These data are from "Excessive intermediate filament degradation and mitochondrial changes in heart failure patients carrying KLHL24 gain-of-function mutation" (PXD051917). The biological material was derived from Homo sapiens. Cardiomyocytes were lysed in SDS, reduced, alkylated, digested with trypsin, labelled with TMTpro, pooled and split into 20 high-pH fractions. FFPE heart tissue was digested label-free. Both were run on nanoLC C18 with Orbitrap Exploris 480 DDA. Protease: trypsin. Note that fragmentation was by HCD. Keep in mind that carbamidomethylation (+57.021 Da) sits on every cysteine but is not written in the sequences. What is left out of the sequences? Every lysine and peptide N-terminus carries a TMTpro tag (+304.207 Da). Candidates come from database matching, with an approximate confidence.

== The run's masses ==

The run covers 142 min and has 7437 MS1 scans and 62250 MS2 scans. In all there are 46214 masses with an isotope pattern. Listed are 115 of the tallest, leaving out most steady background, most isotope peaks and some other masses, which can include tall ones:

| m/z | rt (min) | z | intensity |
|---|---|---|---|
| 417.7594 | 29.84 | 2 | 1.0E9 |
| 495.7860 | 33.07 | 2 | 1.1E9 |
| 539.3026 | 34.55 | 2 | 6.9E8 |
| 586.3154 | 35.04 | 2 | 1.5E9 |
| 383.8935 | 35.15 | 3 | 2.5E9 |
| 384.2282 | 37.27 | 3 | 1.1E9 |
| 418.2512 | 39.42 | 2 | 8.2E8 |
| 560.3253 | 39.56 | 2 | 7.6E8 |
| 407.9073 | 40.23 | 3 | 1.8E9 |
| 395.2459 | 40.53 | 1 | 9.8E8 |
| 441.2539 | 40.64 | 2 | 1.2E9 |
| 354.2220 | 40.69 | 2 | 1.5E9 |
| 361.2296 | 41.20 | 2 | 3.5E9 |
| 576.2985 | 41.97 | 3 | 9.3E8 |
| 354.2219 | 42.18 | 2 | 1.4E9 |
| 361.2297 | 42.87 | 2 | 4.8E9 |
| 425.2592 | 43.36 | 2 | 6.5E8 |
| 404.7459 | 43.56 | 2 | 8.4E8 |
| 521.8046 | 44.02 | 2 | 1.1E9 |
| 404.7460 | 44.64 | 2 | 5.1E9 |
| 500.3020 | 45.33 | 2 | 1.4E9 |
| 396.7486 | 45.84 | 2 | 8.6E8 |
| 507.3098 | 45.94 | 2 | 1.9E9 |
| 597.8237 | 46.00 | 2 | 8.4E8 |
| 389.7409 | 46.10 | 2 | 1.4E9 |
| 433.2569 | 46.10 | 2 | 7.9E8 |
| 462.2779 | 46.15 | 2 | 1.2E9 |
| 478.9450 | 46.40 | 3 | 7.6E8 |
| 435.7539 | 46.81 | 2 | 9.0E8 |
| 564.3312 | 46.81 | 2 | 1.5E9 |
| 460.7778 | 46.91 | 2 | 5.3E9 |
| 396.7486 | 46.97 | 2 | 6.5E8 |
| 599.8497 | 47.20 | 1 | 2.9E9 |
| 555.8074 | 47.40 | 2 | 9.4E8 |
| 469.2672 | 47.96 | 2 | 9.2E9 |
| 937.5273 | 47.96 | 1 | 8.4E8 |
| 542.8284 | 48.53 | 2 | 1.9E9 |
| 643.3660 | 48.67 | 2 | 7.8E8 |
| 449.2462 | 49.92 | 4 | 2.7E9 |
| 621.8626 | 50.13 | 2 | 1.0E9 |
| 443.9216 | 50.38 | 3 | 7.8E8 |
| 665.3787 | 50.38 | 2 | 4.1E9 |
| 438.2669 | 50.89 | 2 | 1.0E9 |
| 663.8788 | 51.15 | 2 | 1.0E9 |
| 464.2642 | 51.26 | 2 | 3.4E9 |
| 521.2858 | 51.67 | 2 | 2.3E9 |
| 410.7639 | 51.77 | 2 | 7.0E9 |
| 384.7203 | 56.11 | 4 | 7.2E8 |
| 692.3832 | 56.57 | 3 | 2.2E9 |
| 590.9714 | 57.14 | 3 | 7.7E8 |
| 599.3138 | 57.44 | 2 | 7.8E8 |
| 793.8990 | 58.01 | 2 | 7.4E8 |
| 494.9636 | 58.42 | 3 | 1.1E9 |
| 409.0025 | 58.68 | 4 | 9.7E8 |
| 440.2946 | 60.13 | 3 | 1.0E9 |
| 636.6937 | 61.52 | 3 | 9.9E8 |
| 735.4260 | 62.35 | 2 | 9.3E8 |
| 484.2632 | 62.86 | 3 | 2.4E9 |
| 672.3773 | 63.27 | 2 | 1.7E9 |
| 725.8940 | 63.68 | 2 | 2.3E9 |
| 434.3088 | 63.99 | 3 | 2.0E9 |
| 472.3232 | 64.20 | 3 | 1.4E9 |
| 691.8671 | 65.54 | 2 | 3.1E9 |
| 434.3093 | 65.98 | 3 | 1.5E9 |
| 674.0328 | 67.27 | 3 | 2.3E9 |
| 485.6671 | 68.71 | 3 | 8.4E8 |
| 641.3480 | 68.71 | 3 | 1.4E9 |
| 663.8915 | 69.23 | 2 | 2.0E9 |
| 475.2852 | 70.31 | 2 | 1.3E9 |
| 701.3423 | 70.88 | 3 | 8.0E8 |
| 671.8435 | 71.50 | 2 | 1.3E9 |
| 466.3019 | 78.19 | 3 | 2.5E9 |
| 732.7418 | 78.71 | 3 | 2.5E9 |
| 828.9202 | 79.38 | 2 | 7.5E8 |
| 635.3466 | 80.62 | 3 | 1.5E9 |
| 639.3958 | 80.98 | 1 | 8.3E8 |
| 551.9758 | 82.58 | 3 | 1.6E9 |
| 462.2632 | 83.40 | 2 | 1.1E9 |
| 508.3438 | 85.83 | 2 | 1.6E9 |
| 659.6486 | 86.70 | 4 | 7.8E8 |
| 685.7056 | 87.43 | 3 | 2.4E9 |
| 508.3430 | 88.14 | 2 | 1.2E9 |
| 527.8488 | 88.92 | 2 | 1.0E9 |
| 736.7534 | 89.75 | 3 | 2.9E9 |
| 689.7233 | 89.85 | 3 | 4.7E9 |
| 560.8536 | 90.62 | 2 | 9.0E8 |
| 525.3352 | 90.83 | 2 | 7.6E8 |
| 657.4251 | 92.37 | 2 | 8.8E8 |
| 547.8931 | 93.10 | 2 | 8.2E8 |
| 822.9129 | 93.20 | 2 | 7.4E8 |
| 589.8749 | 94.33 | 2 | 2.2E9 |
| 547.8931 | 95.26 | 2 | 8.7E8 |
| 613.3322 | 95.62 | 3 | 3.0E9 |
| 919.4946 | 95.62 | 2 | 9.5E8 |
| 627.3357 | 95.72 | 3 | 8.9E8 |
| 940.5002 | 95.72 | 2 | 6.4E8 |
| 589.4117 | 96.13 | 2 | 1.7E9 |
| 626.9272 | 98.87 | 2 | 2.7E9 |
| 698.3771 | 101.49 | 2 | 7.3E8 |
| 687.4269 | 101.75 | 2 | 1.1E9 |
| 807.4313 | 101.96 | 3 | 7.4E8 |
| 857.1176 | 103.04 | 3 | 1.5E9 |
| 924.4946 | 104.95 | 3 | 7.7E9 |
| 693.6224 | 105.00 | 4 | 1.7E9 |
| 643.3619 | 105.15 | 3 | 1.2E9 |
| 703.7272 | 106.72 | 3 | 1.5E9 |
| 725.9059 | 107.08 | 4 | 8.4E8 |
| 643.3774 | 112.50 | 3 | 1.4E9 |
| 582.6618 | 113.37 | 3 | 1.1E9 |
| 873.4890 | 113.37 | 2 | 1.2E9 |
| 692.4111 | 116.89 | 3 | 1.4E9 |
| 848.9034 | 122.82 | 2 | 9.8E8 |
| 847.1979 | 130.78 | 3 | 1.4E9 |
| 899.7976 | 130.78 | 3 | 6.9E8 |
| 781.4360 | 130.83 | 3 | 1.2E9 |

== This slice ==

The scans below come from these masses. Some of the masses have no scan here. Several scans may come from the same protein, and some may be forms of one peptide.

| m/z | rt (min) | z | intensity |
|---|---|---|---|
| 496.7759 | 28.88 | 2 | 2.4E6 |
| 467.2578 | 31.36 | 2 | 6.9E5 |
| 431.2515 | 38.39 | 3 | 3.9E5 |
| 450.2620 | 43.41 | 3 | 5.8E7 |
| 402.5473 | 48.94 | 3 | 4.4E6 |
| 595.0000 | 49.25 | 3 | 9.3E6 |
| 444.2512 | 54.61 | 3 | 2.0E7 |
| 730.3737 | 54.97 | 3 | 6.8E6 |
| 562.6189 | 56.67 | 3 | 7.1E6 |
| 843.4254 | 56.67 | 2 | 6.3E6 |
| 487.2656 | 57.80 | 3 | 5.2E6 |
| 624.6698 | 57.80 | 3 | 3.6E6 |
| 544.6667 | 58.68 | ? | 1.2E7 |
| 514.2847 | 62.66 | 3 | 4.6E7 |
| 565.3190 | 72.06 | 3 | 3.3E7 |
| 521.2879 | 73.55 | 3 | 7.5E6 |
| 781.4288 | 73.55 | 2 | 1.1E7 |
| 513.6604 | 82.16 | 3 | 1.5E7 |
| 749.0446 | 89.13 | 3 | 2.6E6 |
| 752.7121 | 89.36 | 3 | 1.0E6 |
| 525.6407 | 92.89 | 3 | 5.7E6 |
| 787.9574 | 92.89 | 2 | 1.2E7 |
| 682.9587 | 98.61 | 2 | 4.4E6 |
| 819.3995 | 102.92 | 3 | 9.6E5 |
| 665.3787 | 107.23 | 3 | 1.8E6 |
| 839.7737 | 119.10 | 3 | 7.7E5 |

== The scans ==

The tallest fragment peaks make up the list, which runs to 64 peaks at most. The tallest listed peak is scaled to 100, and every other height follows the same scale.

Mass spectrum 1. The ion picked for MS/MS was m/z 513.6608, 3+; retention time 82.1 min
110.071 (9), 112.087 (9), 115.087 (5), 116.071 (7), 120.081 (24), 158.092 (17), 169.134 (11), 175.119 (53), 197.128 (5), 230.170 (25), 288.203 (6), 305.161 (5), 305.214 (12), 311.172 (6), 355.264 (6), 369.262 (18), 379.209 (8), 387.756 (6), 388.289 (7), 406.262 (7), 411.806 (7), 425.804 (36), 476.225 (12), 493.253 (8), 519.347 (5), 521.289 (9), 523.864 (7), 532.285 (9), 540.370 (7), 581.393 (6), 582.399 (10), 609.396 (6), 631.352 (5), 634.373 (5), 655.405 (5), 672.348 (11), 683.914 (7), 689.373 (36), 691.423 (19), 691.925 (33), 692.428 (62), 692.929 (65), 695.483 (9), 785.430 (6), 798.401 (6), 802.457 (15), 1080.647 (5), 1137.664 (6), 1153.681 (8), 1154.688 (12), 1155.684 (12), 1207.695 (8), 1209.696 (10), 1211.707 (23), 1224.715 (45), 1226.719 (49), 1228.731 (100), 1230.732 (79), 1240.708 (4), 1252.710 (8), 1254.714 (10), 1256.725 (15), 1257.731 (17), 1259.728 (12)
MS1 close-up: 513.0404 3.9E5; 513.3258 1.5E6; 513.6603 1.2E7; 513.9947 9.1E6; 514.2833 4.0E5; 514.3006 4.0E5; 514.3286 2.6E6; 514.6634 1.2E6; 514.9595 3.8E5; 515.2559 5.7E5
Proposed sequence: KLPVNGFR
Probability correct: 99%
Protein: DNA topoisomerase 2-beta (TOP2B, Q02880)
Marked peaks: 112.087 immonium R-NH3; 120.081 immonium F; 158.092 y1-NH3; 175.119 y1; 305.161 y2-NH3; 305.214 intact tag; 311.172 PVN internal; 369.262 b1^2+; 379.209 y3; 425.804 b2^2+; 476.225 y4-NH3; 493.253 y4; 523.864 b4^2+; 609.396 b6^2+; 672.348 y6-NH3; 689.373 y6; 785.430 y7-NH3; 802.457 y7

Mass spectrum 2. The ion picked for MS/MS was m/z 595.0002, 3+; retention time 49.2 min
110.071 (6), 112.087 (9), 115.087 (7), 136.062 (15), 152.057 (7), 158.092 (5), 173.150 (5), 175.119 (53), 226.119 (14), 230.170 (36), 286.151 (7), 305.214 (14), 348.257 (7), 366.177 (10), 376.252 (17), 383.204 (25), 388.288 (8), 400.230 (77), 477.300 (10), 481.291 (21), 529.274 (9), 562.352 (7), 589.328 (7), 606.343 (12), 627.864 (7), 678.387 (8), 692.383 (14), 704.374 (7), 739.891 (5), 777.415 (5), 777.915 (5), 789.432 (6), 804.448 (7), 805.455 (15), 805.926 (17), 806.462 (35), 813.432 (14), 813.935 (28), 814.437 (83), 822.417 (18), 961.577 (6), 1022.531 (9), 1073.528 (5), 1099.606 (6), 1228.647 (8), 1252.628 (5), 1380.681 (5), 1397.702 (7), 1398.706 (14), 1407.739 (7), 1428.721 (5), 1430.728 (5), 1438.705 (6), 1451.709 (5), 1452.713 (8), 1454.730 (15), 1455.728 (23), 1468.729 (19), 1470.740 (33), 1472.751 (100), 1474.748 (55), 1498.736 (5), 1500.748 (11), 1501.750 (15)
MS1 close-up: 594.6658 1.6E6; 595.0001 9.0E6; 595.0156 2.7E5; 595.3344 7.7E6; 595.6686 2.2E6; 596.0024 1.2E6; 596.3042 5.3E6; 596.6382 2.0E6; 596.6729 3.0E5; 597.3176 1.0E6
Proposed sequence: ATETDKEPQR
Probability correct: 99%
Protein: Kinesin-like protein KIF1A (KIF1A, Q12756)
Marked peaks: 112.087 immonium R-NH3; 158.092 y1-NH3; 175.119 y1; 286.151 y2-NH3; 305.214 intact tag; 348.257 a1; 376.252 b1; 383.204 y3-NH3; 400.230 y3; 477.300 b2; 481.291 y5^2+; 529.274 y4; 589.328 y7^2+; 606.343 b3; 627.864 b6^2+; 692.383 b7^2+; 704.374 y9^2+; 822.417 b5; 961.577 y5; 1407.739 y9

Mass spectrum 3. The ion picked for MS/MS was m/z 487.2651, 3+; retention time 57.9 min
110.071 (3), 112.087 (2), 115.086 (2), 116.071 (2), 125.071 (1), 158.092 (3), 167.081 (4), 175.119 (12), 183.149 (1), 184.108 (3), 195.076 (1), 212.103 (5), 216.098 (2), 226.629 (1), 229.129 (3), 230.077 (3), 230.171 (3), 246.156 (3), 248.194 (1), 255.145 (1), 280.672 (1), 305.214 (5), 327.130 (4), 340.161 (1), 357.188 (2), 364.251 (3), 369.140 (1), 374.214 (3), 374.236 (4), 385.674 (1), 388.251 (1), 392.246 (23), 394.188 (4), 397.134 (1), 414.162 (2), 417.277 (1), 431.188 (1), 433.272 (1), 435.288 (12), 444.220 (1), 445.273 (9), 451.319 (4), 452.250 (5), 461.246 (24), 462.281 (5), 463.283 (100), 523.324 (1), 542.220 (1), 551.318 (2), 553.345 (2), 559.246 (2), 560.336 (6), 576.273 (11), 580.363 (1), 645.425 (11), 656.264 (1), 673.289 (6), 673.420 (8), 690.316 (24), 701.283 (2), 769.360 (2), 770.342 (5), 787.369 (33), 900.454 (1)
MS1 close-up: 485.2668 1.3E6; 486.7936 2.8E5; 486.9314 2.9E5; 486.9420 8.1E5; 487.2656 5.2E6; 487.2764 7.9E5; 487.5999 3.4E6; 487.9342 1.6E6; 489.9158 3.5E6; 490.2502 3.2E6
Proposed sequence: SAPLPNDSQAR
Probability correct: 99%
Protein: Phosphatidylinositol 5-phosphate 4-kinase type-2 alpha (PIP4K2A, P48426)
Marked peaks: 112.087 immonium R-NH3; 158.092 y1-NH3; 175.119 y1; 184.108 PN-CO internal; 212.103 PN internal; 216.098 SQ internal; 229.129 y2-NH3; 230.077 ND internal; 246.156 y2; 305.214 intact tag; 327.130 PND internal; 357.188 y3-NH3; 364.251 a1; 374.214 y3; 385.674 y7-NH3^2+; 392.246 b1; 394.188 y7^2+; 414.162 PNDS internal; 435.288 a2; 444.220 y4-NH3; 445.273 b2-H2O; 461.246 y4; 463.283 b2; 542.220 PNDSQ internal; 559.246 y5-NH3; 560.336 b3; 576.273 y5; 645.425 a4; 673.289 y6-NH3; 673.420 b4; 690.316 y6; 769.360 y7-H2O; 770.342 y7-NH3; 787.369 y7; 900.454 y8

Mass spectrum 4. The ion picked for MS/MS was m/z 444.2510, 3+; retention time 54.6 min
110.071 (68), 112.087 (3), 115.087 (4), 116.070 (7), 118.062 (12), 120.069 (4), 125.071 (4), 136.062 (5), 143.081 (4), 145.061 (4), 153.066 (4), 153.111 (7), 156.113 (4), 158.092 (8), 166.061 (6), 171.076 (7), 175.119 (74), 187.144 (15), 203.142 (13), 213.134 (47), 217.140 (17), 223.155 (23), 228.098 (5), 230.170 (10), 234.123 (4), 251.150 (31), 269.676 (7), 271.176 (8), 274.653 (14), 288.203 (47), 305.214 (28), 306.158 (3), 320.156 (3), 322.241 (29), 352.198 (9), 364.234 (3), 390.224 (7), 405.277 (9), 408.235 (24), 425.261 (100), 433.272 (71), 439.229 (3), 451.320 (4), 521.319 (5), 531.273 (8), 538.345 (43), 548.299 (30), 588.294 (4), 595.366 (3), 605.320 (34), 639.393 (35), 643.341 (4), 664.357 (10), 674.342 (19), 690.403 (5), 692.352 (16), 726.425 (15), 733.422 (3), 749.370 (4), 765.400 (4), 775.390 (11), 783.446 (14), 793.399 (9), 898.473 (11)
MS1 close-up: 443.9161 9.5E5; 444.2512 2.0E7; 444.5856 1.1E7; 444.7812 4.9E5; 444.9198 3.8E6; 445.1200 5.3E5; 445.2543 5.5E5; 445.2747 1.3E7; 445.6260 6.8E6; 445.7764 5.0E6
Proposed sequence: QDGSTIHIR
Probability correct: 99%
Protein: Large ribosomal subunit protein mL55 (MRPL55, Q7Z7F7)
Marked peaks: 110.071 immonium H; 112.087 immonium R-NH3; 145.061 GS internal; 158.092 y1-NH3; 175.119 y1; 213.134 y3^2+; 223.155 IH-CO internal; 251.150 IH internal; 269.676 y4^2+; 271.176 y2-NH3; 288.203 y2; 305.214 intact tag; 352.198 TIH internal; 364.234 IHI internal; 405.277 a1; 408.235 y3-NH3; 425.261 y3; 433.272 b1; 439.229 STIH internal; 521.319 y4-NH3; 531.273 b2-NH3; 538.345 y4; 548.299 b2; 588.294 b3-NH3; 605.320 b3; 639.393 y5; 664.357 a4; 674.342 b4-H2O; 692.352 b4; 726.425 y6; 765.400 a5; 775.390 b5-H2O; 783.446 y7; 793.399 b5; 898.473 y8

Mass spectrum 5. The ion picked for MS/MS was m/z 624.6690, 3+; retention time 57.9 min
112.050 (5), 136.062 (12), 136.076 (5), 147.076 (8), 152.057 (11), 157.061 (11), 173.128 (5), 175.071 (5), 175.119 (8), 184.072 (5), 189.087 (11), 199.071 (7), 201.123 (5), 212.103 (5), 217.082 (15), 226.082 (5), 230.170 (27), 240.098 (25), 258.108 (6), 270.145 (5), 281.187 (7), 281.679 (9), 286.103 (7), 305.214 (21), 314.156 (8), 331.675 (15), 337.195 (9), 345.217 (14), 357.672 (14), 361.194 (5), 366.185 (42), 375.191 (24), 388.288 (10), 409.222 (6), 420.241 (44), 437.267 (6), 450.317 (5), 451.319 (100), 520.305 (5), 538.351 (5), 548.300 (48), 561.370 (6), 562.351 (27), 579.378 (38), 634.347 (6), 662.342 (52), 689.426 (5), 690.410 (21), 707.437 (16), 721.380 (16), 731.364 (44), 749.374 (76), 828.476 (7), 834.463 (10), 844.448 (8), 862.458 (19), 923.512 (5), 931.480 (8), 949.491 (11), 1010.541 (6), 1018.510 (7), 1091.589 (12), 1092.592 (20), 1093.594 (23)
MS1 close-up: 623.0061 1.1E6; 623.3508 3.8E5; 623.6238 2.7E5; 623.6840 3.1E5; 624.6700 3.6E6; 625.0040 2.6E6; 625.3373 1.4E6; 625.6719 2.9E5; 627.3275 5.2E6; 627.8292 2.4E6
Proposed sequence: DQNSLSSEQQK
Probability correct: 99%
Protein: Lysophospholipid acyltransferase 5 (LPCAT3, Q6P1A2)
Marked peaks: 147.076 SS-CO internal; 157.061 SS-H2O internal; 173.128 SL-CO internal; 175.071 SS internal; 189.087 SE-CO internal; 199.071 SE-H2O internal; 201.123 SL internal; 217.082 SE internal; 240.098 EQ-H2O internal; 258.108 EQ internal; 281.679 y2-NH3^2+; 305.214 intact tag; 420.241 b1; 451.319 y1; 520.305 a2; 548.300 b2; 561.370 y2-H2O; 562.351 y2-NH3; 579.378 y2; 634.347 a3; 662.342 b3; 689.426 y3-H2O; 690.410 y3-NH3; 707.437 y3; 721.380 a4; 731.364 b4-H2O; 749.374 b4; 834.463 a5; 844.448 b5-H2O; 862.458 b5; 923.512 y5; 931.480 b6-H2O; 949.491 b6; 1010.541 y6; 1018.510 b7-H2O

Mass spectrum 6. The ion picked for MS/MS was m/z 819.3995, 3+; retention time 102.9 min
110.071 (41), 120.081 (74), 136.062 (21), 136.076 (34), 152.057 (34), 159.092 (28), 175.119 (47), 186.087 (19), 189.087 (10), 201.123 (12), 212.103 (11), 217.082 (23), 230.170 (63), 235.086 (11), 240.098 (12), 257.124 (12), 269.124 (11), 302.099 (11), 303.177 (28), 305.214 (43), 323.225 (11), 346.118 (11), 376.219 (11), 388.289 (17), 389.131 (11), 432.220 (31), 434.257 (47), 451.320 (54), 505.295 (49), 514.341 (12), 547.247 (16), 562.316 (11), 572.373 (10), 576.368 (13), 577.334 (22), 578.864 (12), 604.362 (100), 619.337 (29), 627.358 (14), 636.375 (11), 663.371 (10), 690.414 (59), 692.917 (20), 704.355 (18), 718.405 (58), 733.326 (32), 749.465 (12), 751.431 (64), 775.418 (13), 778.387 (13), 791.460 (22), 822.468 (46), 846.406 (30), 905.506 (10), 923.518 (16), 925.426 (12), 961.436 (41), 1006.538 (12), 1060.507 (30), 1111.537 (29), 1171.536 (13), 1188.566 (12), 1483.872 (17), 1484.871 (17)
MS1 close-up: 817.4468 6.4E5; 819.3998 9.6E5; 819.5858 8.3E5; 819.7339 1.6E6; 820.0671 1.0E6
Proposed sequence: EAVFATCGQQVDIWDEQR
Probability correct: 99%
Protein: DDB1- and CUL4-associated factor 13 (DCAF13, Q9NV06)
Marked peaks: 120.081 immonium F; 159.092 immonium W; 175.119 y1; 186.087 GQ internal; 257.124 QQ internal; 303.177 y2; 305.214 intact tag; 346.118 CGQ internal; 432.220 y3; 434.257 b1; 505.295 b2; 547.247 y4; 576.368 a3; 604.362 b3; 733.326 y5; 751.431 b4; 822.468 b5; 846.406 y6; 905.506 b6-H2O; 923.518 b6; 961.436 y7; 1060.507 y8; 1171.536 y9-NH3; 1188.566 y9

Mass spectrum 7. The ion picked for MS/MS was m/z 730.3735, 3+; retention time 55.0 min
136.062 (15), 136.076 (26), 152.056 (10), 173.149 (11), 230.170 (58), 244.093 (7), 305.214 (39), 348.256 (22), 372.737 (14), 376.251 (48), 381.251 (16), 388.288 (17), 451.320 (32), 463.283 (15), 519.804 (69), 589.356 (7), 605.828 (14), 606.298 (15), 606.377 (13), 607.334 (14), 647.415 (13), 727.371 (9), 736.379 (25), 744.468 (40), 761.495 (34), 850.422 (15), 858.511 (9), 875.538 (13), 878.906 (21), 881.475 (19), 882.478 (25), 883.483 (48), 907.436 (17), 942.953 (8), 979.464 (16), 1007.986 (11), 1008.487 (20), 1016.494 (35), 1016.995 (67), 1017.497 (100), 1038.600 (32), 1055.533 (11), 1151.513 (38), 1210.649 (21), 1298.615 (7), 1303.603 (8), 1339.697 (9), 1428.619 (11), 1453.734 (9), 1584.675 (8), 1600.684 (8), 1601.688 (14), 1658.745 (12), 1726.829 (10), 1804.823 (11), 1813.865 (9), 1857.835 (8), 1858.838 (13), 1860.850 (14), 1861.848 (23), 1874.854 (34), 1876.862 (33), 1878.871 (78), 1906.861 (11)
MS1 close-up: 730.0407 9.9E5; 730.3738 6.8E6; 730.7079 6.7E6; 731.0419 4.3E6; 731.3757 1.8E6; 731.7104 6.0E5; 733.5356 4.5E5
Proposed sequence: ASGSENEGDYNPGRK
Probability correct: 99%
Protein: DNA topoisomerase 2-beta (TOP2B, Q02880)
Marked peaks: 136.076 immonium Y; 244.093 EN internal; 305.214 intact tag; 348.256 a1; 372.737 y4-NH3^2+; 376.251 b1; 381.251 y4^2+; 451.320 y1; 463.283 b2; 519.804 y6^2+; 605.828 y8^2+; 607.334 b4; 647.415 y3-NH3; 727.371 y10^2+; 736.379 b5; 744.468 y4-NH3; 761.495 y4; 850.422 b6; 858.511 y5-NH3; 875.538 y5; 907.436 y14^2+; 979.464 b7; 1038.600 y6; 1151.513 b9; 1210.649 y8; 1339.697 y9; 1428.619 b11; 1453.734 y10; 1726.829 y13; 1813.865 y14

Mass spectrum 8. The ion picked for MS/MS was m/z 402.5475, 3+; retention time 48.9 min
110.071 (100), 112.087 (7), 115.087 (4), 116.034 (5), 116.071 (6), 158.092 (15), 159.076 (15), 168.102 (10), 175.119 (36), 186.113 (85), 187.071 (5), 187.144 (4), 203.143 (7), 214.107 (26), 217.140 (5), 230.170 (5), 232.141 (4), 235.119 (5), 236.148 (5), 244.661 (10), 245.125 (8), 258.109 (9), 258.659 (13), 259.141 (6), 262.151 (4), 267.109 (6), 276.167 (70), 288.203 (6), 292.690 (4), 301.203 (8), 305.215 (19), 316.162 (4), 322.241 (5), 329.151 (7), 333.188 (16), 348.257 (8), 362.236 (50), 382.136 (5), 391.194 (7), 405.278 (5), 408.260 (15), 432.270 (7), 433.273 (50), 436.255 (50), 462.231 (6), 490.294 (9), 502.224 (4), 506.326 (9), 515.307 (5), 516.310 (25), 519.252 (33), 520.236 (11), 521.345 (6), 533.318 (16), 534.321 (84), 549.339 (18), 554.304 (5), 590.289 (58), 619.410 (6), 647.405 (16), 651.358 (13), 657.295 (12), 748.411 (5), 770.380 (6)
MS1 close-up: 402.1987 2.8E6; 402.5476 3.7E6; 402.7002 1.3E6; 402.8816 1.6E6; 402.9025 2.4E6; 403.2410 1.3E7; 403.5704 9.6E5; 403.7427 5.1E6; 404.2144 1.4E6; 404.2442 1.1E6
Proposed sequence: MIHEDTR
Probability correct: 99%
Protein: Pogo transposable element with ZNF domain (POGZ, Q7Z3K3)
Marked peaks: 110.071 immonium H; 112.087 immonium R-NH3; 158.092 y1-NH3; 175.119 y1; 259.141 y2-NH3; 276.167 y2; 305.215 intact tag; 329.151 y5^2+; 382.136 HED internal; 391.194 y3; 408.260 a1; 436.255 b1; 502.224 y4-H2O; 520.236 y4; 521.345 a2; 549.339 b2; 657.295 y5; 770.380 y6

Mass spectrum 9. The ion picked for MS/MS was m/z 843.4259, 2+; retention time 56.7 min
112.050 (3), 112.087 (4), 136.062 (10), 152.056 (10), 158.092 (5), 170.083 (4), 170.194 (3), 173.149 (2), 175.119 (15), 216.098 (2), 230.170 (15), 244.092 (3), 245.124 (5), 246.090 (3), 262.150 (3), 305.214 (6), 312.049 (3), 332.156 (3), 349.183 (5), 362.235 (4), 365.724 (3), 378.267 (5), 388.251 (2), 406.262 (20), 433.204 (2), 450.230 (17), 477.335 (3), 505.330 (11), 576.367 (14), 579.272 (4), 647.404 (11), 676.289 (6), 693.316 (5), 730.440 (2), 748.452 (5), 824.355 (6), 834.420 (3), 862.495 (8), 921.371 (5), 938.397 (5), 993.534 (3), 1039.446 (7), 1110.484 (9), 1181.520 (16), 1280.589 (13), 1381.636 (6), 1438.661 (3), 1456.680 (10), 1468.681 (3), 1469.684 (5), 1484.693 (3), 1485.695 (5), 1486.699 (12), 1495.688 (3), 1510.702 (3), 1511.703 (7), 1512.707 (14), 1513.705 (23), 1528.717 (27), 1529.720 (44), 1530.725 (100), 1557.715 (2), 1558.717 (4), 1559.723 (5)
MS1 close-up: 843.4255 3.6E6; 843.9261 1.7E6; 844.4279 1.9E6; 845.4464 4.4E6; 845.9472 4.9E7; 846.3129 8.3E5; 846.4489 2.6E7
Proposed sequence: TVAATNMNETSSR
Probability correct: 99%
Protein: Kinesin-like protein KIF1A (KIF1A, Q12756) (or a close relative)
Marked peaks: 112.087 immonium R-NH3; 158.092 y1-NH3; 175.119 y1; 245.124 y2-NH3; 262.150 y2; 305.214 intact tag; 332.156 y3-NH3; 349.183 y3; 378.267 a1; 406.262 b1; 433.204 y4-NH3; 450.230 y4; 477.335 a2; 505.330 b2; 576.367 b3; 579.272 y5; 647.404 b4; 676.289 y6-NH3; 693.316 y6; 730.440 b5-H2O; 748.452 b5; 824.355 y7; 834.420 precursor-H2O^2+; 862.495 b6; 921.371 y8-NH3; 938.397 y8; 993.534 b7; 1039.446 y9; 1110.484 y10; 1181.520 y11; 1280.589 y12

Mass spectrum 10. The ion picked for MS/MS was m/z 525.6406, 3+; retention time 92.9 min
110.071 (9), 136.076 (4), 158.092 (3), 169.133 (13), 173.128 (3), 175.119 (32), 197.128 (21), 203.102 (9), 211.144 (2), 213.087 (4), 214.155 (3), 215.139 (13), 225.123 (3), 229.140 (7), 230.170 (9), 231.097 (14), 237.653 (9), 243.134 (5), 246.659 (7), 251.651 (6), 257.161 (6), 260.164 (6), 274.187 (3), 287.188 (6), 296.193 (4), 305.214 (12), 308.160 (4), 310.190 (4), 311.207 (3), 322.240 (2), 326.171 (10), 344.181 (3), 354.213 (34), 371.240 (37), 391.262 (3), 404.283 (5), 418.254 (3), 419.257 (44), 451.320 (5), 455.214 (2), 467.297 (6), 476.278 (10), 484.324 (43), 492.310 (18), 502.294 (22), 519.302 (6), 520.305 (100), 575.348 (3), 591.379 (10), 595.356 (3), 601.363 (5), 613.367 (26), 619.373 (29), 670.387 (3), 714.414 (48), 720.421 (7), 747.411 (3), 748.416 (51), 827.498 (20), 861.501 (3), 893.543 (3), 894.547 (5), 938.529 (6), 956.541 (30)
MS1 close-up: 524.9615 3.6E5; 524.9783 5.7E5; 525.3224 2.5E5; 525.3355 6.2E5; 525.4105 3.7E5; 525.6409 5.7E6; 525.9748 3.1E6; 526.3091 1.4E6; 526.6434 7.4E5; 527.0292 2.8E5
Proposed sequence: NTVEITELPVR
Probability correct: 99%
Protein: DNA topoisomerase 2-beta (TOP2B, Q02880)
Marked peaks: 158.092 y1-NH3; 169.133 PV-CO internal; 175.119 y1; 197.128 PV internal; 203.102 TE-CO internal; 211.144 LP internal; 213.087 TE-H2O internal; 215.139 IT internal; 225.123 EI-H2O internal; 231.097 TE internal; 243.134 EI internal; 257.161 y2-NH3; 274.187 y2; 305.214 intact tag; 326.171 EIT-H2O internal; 344.181 EIT internal; 354.213 y3-NH3; 371.240 y3; 391.262 a1; 419.257 b1; 467.297 y4-NH3; 484.324 y4; 492.310 a2; 502.294 b2-H2O; 519.302 y9-H2O^2+; 520.305 b2; 591.379 a3; 595.356 y5-H2O; 601.363 b3-H2O; 613.367 y5; 619.373 b3; 714.414 y6; 720.421 a4; 748.416 b4; 827.498 y7; 861.501 b5; 938.529 y8-H2O; 956.541 y8

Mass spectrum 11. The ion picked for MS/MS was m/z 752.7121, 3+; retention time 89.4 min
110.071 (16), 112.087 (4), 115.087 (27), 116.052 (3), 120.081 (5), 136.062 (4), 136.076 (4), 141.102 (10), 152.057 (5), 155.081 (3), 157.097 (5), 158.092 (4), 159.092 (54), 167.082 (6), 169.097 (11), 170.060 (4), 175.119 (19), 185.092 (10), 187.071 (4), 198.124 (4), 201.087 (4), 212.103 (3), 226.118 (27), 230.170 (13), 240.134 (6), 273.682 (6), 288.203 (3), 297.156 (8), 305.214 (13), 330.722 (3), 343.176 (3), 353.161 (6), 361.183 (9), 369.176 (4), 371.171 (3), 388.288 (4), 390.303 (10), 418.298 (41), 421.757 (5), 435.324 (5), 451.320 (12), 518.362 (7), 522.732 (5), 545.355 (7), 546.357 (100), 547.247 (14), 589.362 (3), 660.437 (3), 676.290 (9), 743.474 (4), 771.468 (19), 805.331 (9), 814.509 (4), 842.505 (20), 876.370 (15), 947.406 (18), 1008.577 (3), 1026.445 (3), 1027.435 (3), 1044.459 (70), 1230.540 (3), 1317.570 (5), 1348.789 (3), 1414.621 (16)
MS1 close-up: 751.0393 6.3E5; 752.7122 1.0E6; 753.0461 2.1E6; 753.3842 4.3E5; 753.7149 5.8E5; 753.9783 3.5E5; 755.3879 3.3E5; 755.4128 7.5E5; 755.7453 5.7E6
Proposed sequence: LQPQAPSWPAAEEGEGER
Probability correct: 99%
Protein: AP-5 complex subunit beta-1 (AP5B1, Q2VPB7)
Marked peaks: 112.087 immonium R-NH3; 141.102 AP-CO internal; 157.097 PS-CO internal; 158.092 y1-NH3; 159.092 immonium W; 167.082 PS-H2O internal; 169.097 AP internal; 175.119 y1; 185.092 PS internal; 187.071 EG internal; 198.124 QP-CO internal; 201.087 AE internal; 226.118 QP internal; 240.134 PAA internal; 297.156 PQA internal; 305.214 intact tag; 343.176 y3-H2O; 353.161 PSW-H2O internal; 361.183 y3; 369.176 PAAE internal; 371.171 PSW internal; 390.303 a1; 418.298 b1; 518.362 a2; 522.732 y10^2+; 546.357 b2; 547.247 y5; 676.290 y6; 743.474 a4; 771.468 b4; 805.331 y7; 814.509 a5; 842.505 b5; 876.370 y8; 947.406 y9; 1008.577 b7-H2O; 1026.445 y10-H2O; 1027.435 y10-NH3; 1044.459 y10; 1230.540 y11; 1317.570 y12; 1414.621 y13

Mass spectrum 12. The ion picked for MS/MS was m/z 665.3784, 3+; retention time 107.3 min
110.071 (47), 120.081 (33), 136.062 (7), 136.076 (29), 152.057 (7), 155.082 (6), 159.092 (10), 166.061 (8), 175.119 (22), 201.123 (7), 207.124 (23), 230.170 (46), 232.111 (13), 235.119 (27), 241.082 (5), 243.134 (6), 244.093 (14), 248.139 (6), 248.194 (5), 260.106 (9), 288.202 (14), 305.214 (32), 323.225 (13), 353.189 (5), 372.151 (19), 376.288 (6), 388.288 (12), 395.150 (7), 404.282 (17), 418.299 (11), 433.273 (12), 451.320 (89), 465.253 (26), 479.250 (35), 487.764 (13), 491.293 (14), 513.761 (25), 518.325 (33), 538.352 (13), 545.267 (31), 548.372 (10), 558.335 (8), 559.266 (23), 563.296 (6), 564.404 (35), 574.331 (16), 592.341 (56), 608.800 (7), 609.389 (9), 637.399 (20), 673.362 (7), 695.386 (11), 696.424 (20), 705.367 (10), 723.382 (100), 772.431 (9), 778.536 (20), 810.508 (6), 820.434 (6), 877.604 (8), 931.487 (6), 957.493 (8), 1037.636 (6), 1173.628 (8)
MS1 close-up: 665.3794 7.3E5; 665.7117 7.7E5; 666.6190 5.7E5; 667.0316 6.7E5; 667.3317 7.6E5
Proposed sequence: WTMPHCVLTLK
Probability correct: 99%
Protein: Lysophospholipid acyltransferase 5 (LPCAT3, Q6P1A2)
Marked peaks: 110.071 immonium H; 159.092 immonium W; 207.124 PH-CO internal; 232.111 CV-CO internal; 235.119 PH internal; 260.106 CV internal; 305.214 intact tag; 395.150 PHC internal; 451.320 y1; 479.250 b5^2+; 491.293 b1; 559.266 b6^2+; 564.404 y2; 574.331 b2-H2O; 592.341 b2; 608.800 b7^2+; 695.386 a3; 705.367 b3-H2O; 723.382 b3; 778.536 y4; 820.434 b4; 877.604 y5; 957.493 b5; 1037.636 y6

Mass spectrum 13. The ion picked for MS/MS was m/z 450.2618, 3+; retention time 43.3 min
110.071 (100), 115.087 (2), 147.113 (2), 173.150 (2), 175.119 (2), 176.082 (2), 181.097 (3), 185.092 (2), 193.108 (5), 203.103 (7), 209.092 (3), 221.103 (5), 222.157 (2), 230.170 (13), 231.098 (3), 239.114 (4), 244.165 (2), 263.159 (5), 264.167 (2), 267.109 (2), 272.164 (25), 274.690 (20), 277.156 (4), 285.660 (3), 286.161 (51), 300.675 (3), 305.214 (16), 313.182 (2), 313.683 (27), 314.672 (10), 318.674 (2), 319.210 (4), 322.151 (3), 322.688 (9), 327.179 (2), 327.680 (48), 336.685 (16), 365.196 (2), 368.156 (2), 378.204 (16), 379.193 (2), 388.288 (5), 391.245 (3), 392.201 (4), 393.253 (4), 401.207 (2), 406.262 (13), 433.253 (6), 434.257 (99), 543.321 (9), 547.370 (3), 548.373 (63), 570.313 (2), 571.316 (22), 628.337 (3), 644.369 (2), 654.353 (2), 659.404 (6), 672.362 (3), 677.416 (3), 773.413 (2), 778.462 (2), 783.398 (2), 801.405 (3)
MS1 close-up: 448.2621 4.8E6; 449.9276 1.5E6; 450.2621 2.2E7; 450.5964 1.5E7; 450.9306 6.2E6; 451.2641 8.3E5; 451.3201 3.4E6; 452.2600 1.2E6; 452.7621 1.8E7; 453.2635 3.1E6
Proposed sequence: TAVTELPSAR
Probability correct: 80%
Protein: Zinc finger MYM-type protein 6 (ZMYM6, O95789), if the peptide is right
Marked peaks: 175.119 y1; 263.159 y5-H2O^2+; 272.164 y5^2+; 305.214 intact tag; 327.680 y6-H2O^2+; 336.685 y6^2+; 378.204 y7-H2O^2+; 406.262 b1; 543.321 y5; 548.373 a3; 654.353 y6-H2O; 659.404 b4-H2O; 672.362 y6; 677.416 b4; 773.413 y7

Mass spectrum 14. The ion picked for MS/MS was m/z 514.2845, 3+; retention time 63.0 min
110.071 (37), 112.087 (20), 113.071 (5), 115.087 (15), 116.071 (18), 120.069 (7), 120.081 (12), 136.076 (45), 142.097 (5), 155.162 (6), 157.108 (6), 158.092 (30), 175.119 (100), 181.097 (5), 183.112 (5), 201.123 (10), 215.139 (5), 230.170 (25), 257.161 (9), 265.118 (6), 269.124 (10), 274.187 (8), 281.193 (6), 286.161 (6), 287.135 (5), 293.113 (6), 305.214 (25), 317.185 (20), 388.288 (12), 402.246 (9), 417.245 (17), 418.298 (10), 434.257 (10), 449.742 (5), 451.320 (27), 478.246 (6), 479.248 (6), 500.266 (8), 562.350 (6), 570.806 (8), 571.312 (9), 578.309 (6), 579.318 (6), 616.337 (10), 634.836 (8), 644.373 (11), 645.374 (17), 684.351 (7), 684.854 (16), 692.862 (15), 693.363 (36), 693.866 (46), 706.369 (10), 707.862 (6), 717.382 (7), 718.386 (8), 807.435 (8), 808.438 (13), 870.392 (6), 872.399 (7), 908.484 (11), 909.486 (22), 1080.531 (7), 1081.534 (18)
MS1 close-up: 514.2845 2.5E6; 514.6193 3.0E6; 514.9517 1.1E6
Proposed sequence: RGDTYELQVR
Probability correct: 99%
Protein: Dolichyl-diphosphooligosaccharide--protein glycosyltransferase subunit MAGT1 (MAGT1, Q9H0U3)
Marked peaks: 112.087 immonium R-NH3; 136.076 immonium Y; 157.108 y1-H2O; 158.092 y1-NH3; 175.119 y1; 257.161 y2-NH3; 274.187 y2; 305.214 intact tag; 317.185 b3^2+; 402.246 y3; 616.337 b3-NH3; 644.373 y5; 717.382 b4-NH3; 807.435 y6; 908.484 y7; 1080.531 y9

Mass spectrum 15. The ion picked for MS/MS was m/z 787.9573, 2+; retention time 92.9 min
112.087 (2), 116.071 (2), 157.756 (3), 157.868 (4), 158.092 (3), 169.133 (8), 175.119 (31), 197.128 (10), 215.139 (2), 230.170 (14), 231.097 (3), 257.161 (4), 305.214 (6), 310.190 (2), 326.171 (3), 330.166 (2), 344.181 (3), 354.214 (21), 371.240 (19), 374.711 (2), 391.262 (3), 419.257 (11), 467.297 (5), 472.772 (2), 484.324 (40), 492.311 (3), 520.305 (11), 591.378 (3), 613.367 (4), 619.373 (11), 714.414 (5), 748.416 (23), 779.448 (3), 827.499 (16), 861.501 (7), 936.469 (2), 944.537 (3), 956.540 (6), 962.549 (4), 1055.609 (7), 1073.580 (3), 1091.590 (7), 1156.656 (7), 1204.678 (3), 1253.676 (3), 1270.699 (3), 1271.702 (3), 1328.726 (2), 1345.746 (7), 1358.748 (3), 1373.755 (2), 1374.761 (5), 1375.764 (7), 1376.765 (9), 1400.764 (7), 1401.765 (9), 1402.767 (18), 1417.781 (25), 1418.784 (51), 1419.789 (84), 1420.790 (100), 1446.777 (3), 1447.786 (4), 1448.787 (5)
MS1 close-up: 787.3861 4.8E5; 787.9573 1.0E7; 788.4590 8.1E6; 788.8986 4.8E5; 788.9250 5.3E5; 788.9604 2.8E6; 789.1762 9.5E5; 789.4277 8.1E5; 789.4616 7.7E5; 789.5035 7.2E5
Same neutral mass as scan 10, in a different charge state and at about the same time. The peaks in common include scan 10's b5, y1, y3, y4, y5, y6, y7 and y8.
Proposed sequence: NTVEITELPVR
Probability correct: 99%
Protein: DNA topoisomerase 2-beta (TOP2B, Q02880)
Marked peaks: 112.087 immonium R-NH3; 158.092 y1-NH3; 175.119 y1; 257.161 y2-NH3; 305.214 intact tag; 326.171 EIT-H2O internal; 330.166 TVE internal; 344.181 EIT internal; 354.214 y3-NH3; 371.240 y3; 391.262 a1; 419.257 b1; 467.297 y4-NH3; 484.324 y4; 492.311 a2; 520.305 b2; 591.378 a3; 613.367 y5; 619.373 b3; 714.414 y6; 748.416 b4; 779.448 precursor-NH3^2+; 827.499 y7; 861.501 b5; 944.537 b6-H2O; 956.540 y8; 962.549 b6; 1055.609 y9; 1073.580 b7-H2O; 1091.590 b7; 1156.656 y10; 1204.678 b8

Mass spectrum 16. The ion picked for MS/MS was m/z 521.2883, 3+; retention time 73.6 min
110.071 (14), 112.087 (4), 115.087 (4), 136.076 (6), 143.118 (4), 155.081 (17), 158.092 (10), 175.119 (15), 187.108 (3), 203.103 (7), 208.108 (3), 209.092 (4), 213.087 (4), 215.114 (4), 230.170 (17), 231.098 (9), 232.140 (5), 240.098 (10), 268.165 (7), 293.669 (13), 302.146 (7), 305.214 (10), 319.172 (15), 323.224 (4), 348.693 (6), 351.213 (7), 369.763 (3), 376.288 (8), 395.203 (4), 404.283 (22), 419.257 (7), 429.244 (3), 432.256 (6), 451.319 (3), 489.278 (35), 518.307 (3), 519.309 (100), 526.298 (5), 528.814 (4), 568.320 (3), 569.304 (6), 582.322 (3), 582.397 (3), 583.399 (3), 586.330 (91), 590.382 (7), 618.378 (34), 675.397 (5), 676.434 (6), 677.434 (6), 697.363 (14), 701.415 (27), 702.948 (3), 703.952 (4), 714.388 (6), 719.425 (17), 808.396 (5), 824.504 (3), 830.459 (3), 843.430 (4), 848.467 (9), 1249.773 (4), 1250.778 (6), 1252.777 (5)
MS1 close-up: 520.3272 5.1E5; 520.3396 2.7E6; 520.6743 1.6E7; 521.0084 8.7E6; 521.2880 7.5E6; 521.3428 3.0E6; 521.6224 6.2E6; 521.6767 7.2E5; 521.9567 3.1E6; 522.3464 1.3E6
Proposed sequence: VDVTEQPGLSGR
Probability correct: 99%
Protein: Thioredoxin-related transmembrane protein 1 (TMX1, Q9H3N1)
Marked peaks: 112.087 immonium R-NH3; 155.081 PG internal; 158.092 y1-NH3; 175.119 y1; 203.103 TE-CO internal; 213.087 TE-H2O internal; 215.114 y2-NH3; 231.098 TE internal; 232.140 y2; 268.165 PGL internal; 293.669 y6^2+; 302.146 y3-NH3; 305.214 intact tag; 319.172 y3; 348.693 y7-H2O^2+; 376.288 a1; 404.283 b1; 432.256 y4; 489.278 y5; 519.309 b2; 568.320 y6-H2O; 569.304 y6-NH3; 586.330 y6; 590.382 a3; 618.378 b3; 697.363 y7-NH3; 701.415 b4-H2O; 714.388 y7; 719.425 b4; 830.459 b5-H2O; 843.430 y8; 848.467 b5

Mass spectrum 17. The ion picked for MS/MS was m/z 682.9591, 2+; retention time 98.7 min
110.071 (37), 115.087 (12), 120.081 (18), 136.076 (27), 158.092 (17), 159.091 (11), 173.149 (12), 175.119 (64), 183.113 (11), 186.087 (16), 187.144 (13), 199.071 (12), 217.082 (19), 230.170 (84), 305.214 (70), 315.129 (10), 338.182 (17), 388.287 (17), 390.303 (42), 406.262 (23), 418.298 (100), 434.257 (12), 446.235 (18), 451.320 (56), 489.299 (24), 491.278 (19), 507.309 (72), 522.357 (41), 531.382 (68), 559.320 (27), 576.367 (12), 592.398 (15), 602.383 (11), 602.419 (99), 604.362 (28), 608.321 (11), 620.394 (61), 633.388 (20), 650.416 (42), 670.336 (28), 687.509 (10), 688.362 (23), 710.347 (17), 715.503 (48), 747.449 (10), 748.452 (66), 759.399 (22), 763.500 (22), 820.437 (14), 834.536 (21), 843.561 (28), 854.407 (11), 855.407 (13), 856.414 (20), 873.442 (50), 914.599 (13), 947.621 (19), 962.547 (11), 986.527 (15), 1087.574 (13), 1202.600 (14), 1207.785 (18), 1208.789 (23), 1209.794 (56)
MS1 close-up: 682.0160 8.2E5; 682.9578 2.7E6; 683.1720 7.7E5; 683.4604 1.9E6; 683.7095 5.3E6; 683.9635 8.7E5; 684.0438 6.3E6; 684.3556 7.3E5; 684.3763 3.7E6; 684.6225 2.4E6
Proposed sequence: LLAIQAK
Probability correct: 99%
Protein: Tyrosine-protein kinase BAZ1B (BAZ1B, Q9UIG0)
Marked peaks: 305.214 intact tag; 390.303 a1; 418.298 b1; 451.320 y1; 522.357 y2; 531.382 b2; 602.419 b3; 633.388 y3-NH3; 650.416 y3; 687.509 a4; 715.503 b4; 763.500 y4; 834.536 y5; 843.561 b5; 914.599 b6; 947.621 y6
Likely interfering peptide: TTLQVDTLNAELAAER, charge 3, m/z 683.71; its peaks: 175.119 y1; 446.235 y4; 507.309 b2; 559.320 y5; 620.394 b3; 688.362 y6; 748.452 b4; 759.399 y7; 873.442 y8; 962.547 b6; 986.527 y9; 1087.574 y10; 1202.600 y11

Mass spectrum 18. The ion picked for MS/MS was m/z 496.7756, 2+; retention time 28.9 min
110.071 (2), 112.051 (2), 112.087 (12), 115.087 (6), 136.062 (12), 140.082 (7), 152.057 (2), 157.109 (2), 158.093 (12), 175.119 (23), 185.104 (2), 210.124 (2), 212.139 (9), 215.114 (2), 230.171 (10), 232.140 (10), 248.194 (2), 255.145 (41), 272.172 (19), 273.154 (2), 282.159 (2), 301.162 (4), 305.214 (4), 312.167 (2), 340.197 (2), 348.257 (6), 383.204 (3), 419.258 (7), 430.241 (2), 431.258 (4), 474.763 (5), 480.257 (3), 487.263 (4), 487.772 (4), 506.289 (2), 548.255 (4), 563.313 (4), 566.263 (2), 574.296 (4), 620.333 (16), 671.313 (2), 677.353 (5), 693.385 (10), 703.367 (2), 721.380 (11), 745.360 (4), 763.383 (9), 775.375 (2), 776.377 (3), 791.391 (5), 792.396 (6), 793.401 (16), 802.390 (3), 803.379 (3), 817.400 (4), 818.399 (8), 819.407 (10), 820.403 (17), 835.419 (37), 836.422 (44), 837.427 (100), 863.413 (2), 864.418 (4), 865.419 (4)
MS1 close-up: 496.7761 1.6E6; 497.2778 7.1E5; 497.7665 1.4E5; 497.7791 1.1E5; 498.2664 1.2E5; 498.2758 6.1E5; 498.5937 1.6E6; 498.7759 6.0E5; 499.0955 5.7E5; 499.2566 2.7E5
Proposed sequence: NSGGTPR
Probability correct: 99%
Protein: Tyrosine-protein kinase BAZ1B (BAZ1B, Q9UIG0)
Marked peaks: 112.087 immonium R-NH3; 157.109 y1-H2O; 158.093 y1-NH3; 175.119 y1; 255.145 y2-NH3; 272.172 y2; 305.214 intact tag; 419.258 b1; 430.241 y4; 487.263 y5; 487.772 precursor-H2O^2+; 506.289 b2; 563.313 b3; 574.296 y6; 620.333 b4; 693.385 a5; 703.367 b5-H2O; 721.380 b5

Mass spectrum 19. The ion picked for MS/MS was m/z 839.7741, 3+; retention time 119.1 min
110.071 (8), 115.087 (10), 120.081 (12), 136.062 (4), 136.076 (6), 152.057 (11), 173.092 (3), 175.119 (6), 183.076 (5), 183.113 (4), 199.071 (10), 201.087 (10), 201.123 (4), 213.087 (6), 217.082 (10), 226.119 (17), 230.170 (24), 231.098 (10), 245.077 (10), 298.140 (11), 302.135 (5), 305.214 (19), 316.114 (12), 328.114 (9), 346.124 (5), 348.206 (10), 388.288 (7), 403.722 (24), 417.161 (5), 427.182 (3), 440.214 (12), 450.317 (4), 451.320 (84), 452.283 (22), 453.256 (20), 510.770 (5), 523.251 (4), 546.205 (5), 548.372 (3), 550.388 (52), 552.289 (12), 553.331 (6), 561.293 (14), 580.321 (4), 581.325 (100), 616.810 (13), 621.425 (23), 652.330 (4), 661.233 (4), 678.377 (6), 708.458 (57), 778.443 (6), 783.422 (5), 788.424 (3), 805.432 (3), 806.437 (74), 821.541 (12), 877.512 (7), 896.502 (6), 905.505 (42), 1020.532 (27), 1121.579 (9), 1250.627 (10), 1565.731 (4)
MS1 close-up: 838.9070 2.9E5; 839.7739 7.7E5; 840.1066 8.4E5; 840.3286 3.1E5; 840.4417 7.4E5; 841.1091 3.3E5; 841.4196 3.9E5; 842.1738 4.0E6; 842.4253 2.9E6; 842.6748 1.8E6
Proposed sequence: FEPQVDTEAEDMISAVK
Probability correct: 99%
Protein: Tyrosine-protein kinase BAZ1B (BAZ1B, Q9UIG0)
Marked peaks: 120.081 immonium F; 173.092 EA-CO internal; 183.076 EA-H2O internal; 183.113 IS-H2O internal; 199.071 DT-H2O internal; 201.087 EA internal; 201.123 IS internal; 213.087 TE-H2O internal; 217.082 DT internal; 226.119 PQ internal; 231.098 TE internal; 245.077 ED internal; 302.135 TEA internal; 305.214 intact tag; 316.114 AED internal; 328.114 DTE-H2O internal; 346.124 DTE internal; 417.161 DTEA internal; 440.214 PQVD internal; 451.320 y1; 452.283 b1; 550.388 y2; 553.331 a2; 581.325 b2; 621.425 y3; 678.377 b3; 708.458 y4; 778.443 a4; 788.424 b4-H2O; 806.437 b4; 821.541 y5; 877.512 a5; 905.505 b5; 1020.532 b6; 1121.579 b7; 1250.627 b8; 1565.731 b11

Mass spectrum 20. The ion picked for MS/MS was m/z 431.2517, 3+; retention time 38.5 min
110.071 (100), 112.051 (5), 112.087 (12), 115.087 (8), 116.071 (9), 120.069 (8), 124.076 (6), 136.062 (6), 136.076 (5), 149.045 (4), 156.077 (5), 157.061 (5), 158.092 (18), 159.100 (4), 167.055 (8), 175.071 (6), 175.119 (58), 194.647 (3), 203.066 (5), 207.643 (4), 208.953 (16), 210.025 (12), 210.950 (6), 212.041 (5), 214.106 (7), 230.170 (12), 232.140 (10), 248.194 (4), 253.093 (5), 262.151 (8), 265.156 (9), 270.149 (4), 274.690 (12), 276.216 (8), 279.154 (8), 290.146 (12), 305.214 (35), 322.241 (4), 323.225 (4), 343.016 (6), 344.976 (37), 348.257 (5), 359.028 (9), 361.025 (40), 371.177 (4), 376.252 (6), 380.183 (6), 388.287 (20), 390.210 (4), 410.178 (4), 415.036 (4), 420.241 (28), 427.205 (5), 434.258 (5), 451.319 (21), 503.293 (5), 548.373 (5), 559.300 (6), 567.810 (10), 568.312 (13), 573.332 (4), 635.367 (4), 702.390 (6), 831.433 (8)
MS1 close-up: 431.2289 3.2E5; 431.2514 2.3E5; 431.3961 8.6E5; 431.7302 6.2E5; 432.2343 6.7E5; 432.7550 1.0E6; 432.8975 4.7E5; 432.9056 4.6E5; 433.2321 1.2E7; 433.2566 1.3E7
Proposed sequence: REAQLQSR
Probability correct: 99%
Protein: Large ribosomal subunit protein mL55 (MRPL55, Q7Z7F7)
Marked peaks: 112.087 immonium R-NH3; 158.092 y1-NH3; 175.119 y1; 262.151 y2; 305.214 intact tag; 390.210 y3; 503.293 y4; 573.332 b2-NH3; 702.390 y6; 831.433 y7

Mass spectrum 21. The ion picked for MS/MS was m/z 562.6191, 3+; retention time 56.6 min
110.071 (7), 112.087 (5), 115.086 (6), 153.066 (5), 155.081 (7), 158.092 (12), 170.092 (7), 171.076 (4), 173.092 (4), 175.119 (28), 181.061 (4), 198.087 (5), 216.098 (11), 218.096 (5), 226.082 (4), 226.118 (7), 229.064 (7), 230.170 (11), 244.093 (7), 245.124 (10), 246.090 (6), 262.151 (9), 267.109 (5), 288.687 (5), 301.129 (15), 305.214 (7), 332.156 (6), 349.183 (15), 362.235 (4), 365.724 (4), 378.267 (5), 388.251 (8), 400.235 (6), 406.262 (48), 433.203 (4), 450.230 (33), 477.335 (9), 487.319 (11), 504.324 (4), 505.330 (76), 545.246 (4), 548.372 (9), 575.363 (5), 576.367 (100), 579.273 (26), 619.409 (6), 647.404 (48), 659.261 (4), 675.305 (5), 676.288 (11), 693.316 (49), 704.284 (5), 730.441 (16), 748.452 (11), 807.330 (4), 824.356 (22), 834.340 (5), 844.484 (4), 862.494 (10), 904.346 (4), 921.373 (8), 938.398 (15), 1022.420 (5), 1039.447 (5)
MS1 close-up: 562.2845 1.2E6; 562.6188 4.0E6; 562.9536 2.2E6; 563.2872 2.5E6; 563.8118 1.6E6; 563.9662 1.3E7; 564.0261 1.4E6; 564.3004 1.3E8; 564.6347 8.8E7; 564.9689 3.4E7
Same neutral mass as scan 9, at another charge and at about the same time. Recurring here: that scan's y2, y3, y4, y5, y6, y7, y8 and y9.
Proposed sequence: TVAATNMNETSSR
Probability correct: 99%
Protein: Kinesin-like protein KIF1A (KIF1A, Q12756) (or a close relative)
Marked peaks: 112.087 immonium R-NH3; 155.081 AT-H2O internal; 158.092 y1-NH3; 173.092 AT internal; 175.119 y1; 198.087 TN-H2O internal; 216.098 TN internal; 218.096 NM-CO internal; 226.082 NE-H2O internal; 244.093 NE internal; 245.124 y2-NH3; 246.090 NM internal; 262.151 y2; 305.214 intact tag; 332.156 y3-NH3; 349.183 y3; 378.267 a1; 406.262 b1; 433.203 y4-NH3; 450.230 y4; 477.335 a2; 487.319 b2-H2O; 505.330 b2; 548.372 a3; 576.367 b3; 579.273 y5; 619.409 a4; 647.404 b4; 675.305 y6-H2O; 676.288 y6-NH3; 693.316 y6; 730.441 b5-H2O; 748.452 b5; 807.330 y7-NH3; 824.356 y7; 844.484 b6-H2O; 862.494 b6; 921.373 y8-NH3; 938.398 y8; 1022.420 y9-NH3; 1039.447 y9

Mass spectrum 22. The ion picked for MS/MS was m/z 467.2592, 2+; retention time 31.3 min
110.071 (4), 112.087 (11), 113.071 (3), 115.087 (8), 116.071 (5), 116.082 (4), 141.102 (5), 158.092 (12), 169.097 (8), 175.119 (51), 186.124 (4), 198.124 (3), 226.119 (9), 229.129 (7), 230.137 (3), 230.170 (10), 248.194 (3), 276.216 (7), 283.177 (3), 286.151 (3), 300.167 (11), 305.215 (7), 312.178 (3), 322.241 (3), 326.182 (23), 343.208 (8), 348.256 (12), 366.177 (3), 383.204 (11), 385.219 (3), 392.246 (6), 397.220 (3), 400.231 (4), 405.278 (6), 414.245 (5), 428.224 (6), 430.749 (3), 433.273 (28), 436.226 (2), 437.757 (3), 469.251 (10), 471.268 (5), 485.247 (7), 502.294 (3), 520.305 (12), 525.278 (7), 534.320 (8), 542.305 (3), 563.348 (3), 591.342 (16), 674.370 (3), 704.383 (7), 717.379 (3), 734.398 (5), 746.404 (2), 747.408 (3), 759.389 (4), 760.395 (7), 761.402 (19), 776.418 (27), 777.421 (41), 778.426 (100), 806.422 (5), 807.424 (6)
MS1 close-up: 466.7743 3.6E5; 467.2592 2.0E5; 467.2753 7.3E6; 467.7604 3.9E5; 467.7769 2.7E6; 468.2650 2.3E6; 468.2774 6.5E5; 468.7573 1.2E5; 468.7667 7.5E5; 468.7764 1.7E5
Proposed sequence: no peptide assigned

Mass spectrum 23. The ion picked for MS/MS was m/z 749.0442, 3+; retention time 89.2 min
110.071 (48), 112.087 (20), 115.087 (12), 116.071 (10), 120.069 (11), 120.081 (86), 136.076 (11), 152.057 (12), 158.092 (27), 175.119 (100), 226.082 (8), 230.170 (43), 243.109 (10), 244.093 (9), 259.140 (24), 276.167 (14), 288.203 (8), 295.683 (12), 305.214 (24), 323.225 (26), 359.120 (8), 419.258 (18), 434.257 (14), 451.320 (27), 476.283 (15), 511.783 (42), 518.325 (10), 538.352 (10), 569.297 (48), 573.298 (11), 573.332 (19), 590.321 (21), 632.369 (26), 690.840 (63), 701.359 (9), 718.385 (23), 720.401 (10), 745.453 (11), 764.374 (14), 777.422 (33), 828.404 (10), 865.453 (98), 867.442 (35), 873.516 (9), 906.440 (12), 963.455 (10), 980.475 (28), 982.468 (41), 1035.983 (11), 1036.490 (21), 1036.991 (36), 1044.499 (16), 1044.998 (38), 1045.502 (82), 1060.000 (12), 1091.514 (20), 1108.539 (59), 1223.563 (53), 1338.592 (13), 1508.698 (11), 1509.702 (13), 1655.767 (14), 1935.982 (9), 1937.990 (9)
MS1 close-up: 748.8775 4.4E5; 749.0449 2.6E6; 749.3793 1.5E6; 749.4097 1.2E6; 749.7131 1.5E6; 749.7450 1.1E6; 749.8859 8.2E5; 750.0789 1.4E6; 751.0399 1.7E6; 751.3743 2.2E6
Proposed sequence: ERFGIDDQDFQNSLTR
Probability correct: 99%
Protein: Phosphatidylinositol 5-phosphate 4-kinase type-2 alpha (PIP4K2A, P48426)
Marked peaks: 112.087 immonium R-NH3; 120.081 immonium F; 158.092 y1-NH3; 175.119 y1; 243.109 QN internal; 244.093 DQ internal; 259.140 y2-NH3; 276.167 y2; 295.683 b2^2+; 305.214 intact tag; 359.120 DDQ internal; 434.257 b1; 476.283 y4; 511.783 b6^2+; 569.297 b7^2+; 573.298 y5-NH3; 573.332 b2-NH3; 590.321 y5; 690.840 b9^2+; 701.359 y6-NH3; 718.385 y6; 720.401 b3-NH3; 764.374 b10^2+; 777.422 b4-NH3; 828.404 b11^2+; 865.453 y7; 906.440 y15^2+; 963.455 y8-NH3; 980.475 y8; 1091.514 y9-NH3; 1108.539 y9; 1223.563 y10; 1338.592 y11; 1508.698 y13; 1509.702 y13 iso1

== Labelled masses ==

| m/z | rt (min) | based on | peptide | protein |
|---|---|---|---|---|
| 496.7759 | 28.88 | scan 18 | NSGGTPR | BAZ1B |
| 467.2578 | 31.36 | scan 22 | unknown | - |
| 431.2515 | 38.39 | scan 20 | REAQLQSR | MRPL55 |
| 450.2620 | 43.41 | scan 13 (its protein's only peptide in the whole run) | TAVTELPSAR (uncertain) | ZMYM6, if the peptide is right (rests on one peptide) |
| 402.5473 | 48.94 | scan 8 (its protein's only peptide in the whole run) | MIHEDTR | POGZ (rests on one peptide) |
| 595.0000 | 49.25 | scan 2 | ATETDKEPQR | KIF1A |
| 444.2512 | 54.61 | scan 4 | QDGSTIHIR | MRPL55 |
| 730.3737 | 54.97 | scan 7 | ASGSENEGDYNPGRK | TOP2B |
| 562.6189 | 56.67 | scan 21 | TVAATNMNETSSR | KIF1A (or a close relative) |
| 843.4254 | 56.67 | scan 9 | TVAATNMNETSSR | KIF1A (or a close relative) |
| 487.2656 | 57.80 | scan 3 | SAPLPNDSQAR | PIP4K2A |
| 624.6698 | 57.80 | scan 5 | DQNSLSSEQQK | LPCAT3 |
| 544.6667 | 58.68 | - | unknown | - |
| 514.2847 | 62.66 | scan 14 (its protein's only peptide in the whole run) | RGDTYELQVR | MAGT1 (rests on one peptide) |
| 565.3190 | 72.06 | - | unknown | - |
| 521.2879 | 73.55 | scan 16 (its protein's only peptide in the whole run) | VDVTEQPGLSGR | TMX1 (rests on one peptide) |
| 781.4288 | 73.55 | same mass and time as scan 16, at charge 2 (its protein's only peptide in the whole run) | VDVTEQPGLSGR | TMX1 (rests on one peptide) |
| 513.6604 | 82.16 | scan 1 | KLPVNGFR | TOP2B |
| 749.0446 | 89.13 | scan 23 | ERFGIDDQDFQNSLTR | PIP4K2A |
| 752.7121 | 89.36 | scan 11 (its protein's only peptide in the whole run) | LQPQAPSWPAAEEGEGER | AP5B1 (rests on one peptide) |
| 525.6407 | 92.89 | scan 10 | NTVEITELPVR | TOP2B |
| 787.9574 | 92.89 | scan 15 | NTVEITELPVR | TOP2B |
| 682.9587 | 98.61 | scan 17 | LLAIQAK | BAZ1B |
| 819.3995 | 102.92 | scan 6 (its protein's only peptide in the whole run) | EAVFATCGQQVDIWDEQR | DCAF13 (rests on one peptide) |
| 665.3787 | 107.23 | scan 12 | WTMPHCVLTLK | LPCAT3 |
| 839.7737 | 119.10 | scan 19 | FEPQVDTEAEDMISAVK | BAZ1B |

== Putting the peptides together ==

- Scans 1, 7, 10 and 15: 3 peptides of DNA topoisomerase 2-beta (TOP2B, Q02880). These scans cover residues 282-289, 940-950 and 1549-1563 of its 1626 residues.
- Scans 2, 9 and 21: 2 peptides of Kinesin-like protein KIF1A (KIF1A, Q12756). These scans cover residues 204-216 and 1552-1561 of its 1690 residues. 1 of the peptides could also come from a close relative.
- Scans 3 and 23: 2 peptides of Phosphatidylinositol 5-phosphate 4-kinase type-2 alpha (PIP4K2A, P48426). These scans cover residues 103-129 of its 406 residues.
- Scans 4 and 20: 2 peptides of Large ribosomal subunit protein mL55 (MRPL55, Q7Z7F7). These scans cover residues 59-67 and 96-103 of its 128 residues.
- Scans 5 and 12: 2 peptides of Lysophospholipid acyltransferase 5 (LPCAT3, Q6P1A2). These scans cover residues 141-151 and 165-175 of its 487 residues.
- Scans 17, 18 and 19: 3 peptides of Tyrosine-protein kinase BAZ1B (BAZ1B, Q9UIG0). These scans cover residues 456-462, 827-843 and 847-853 of its 1483 residues.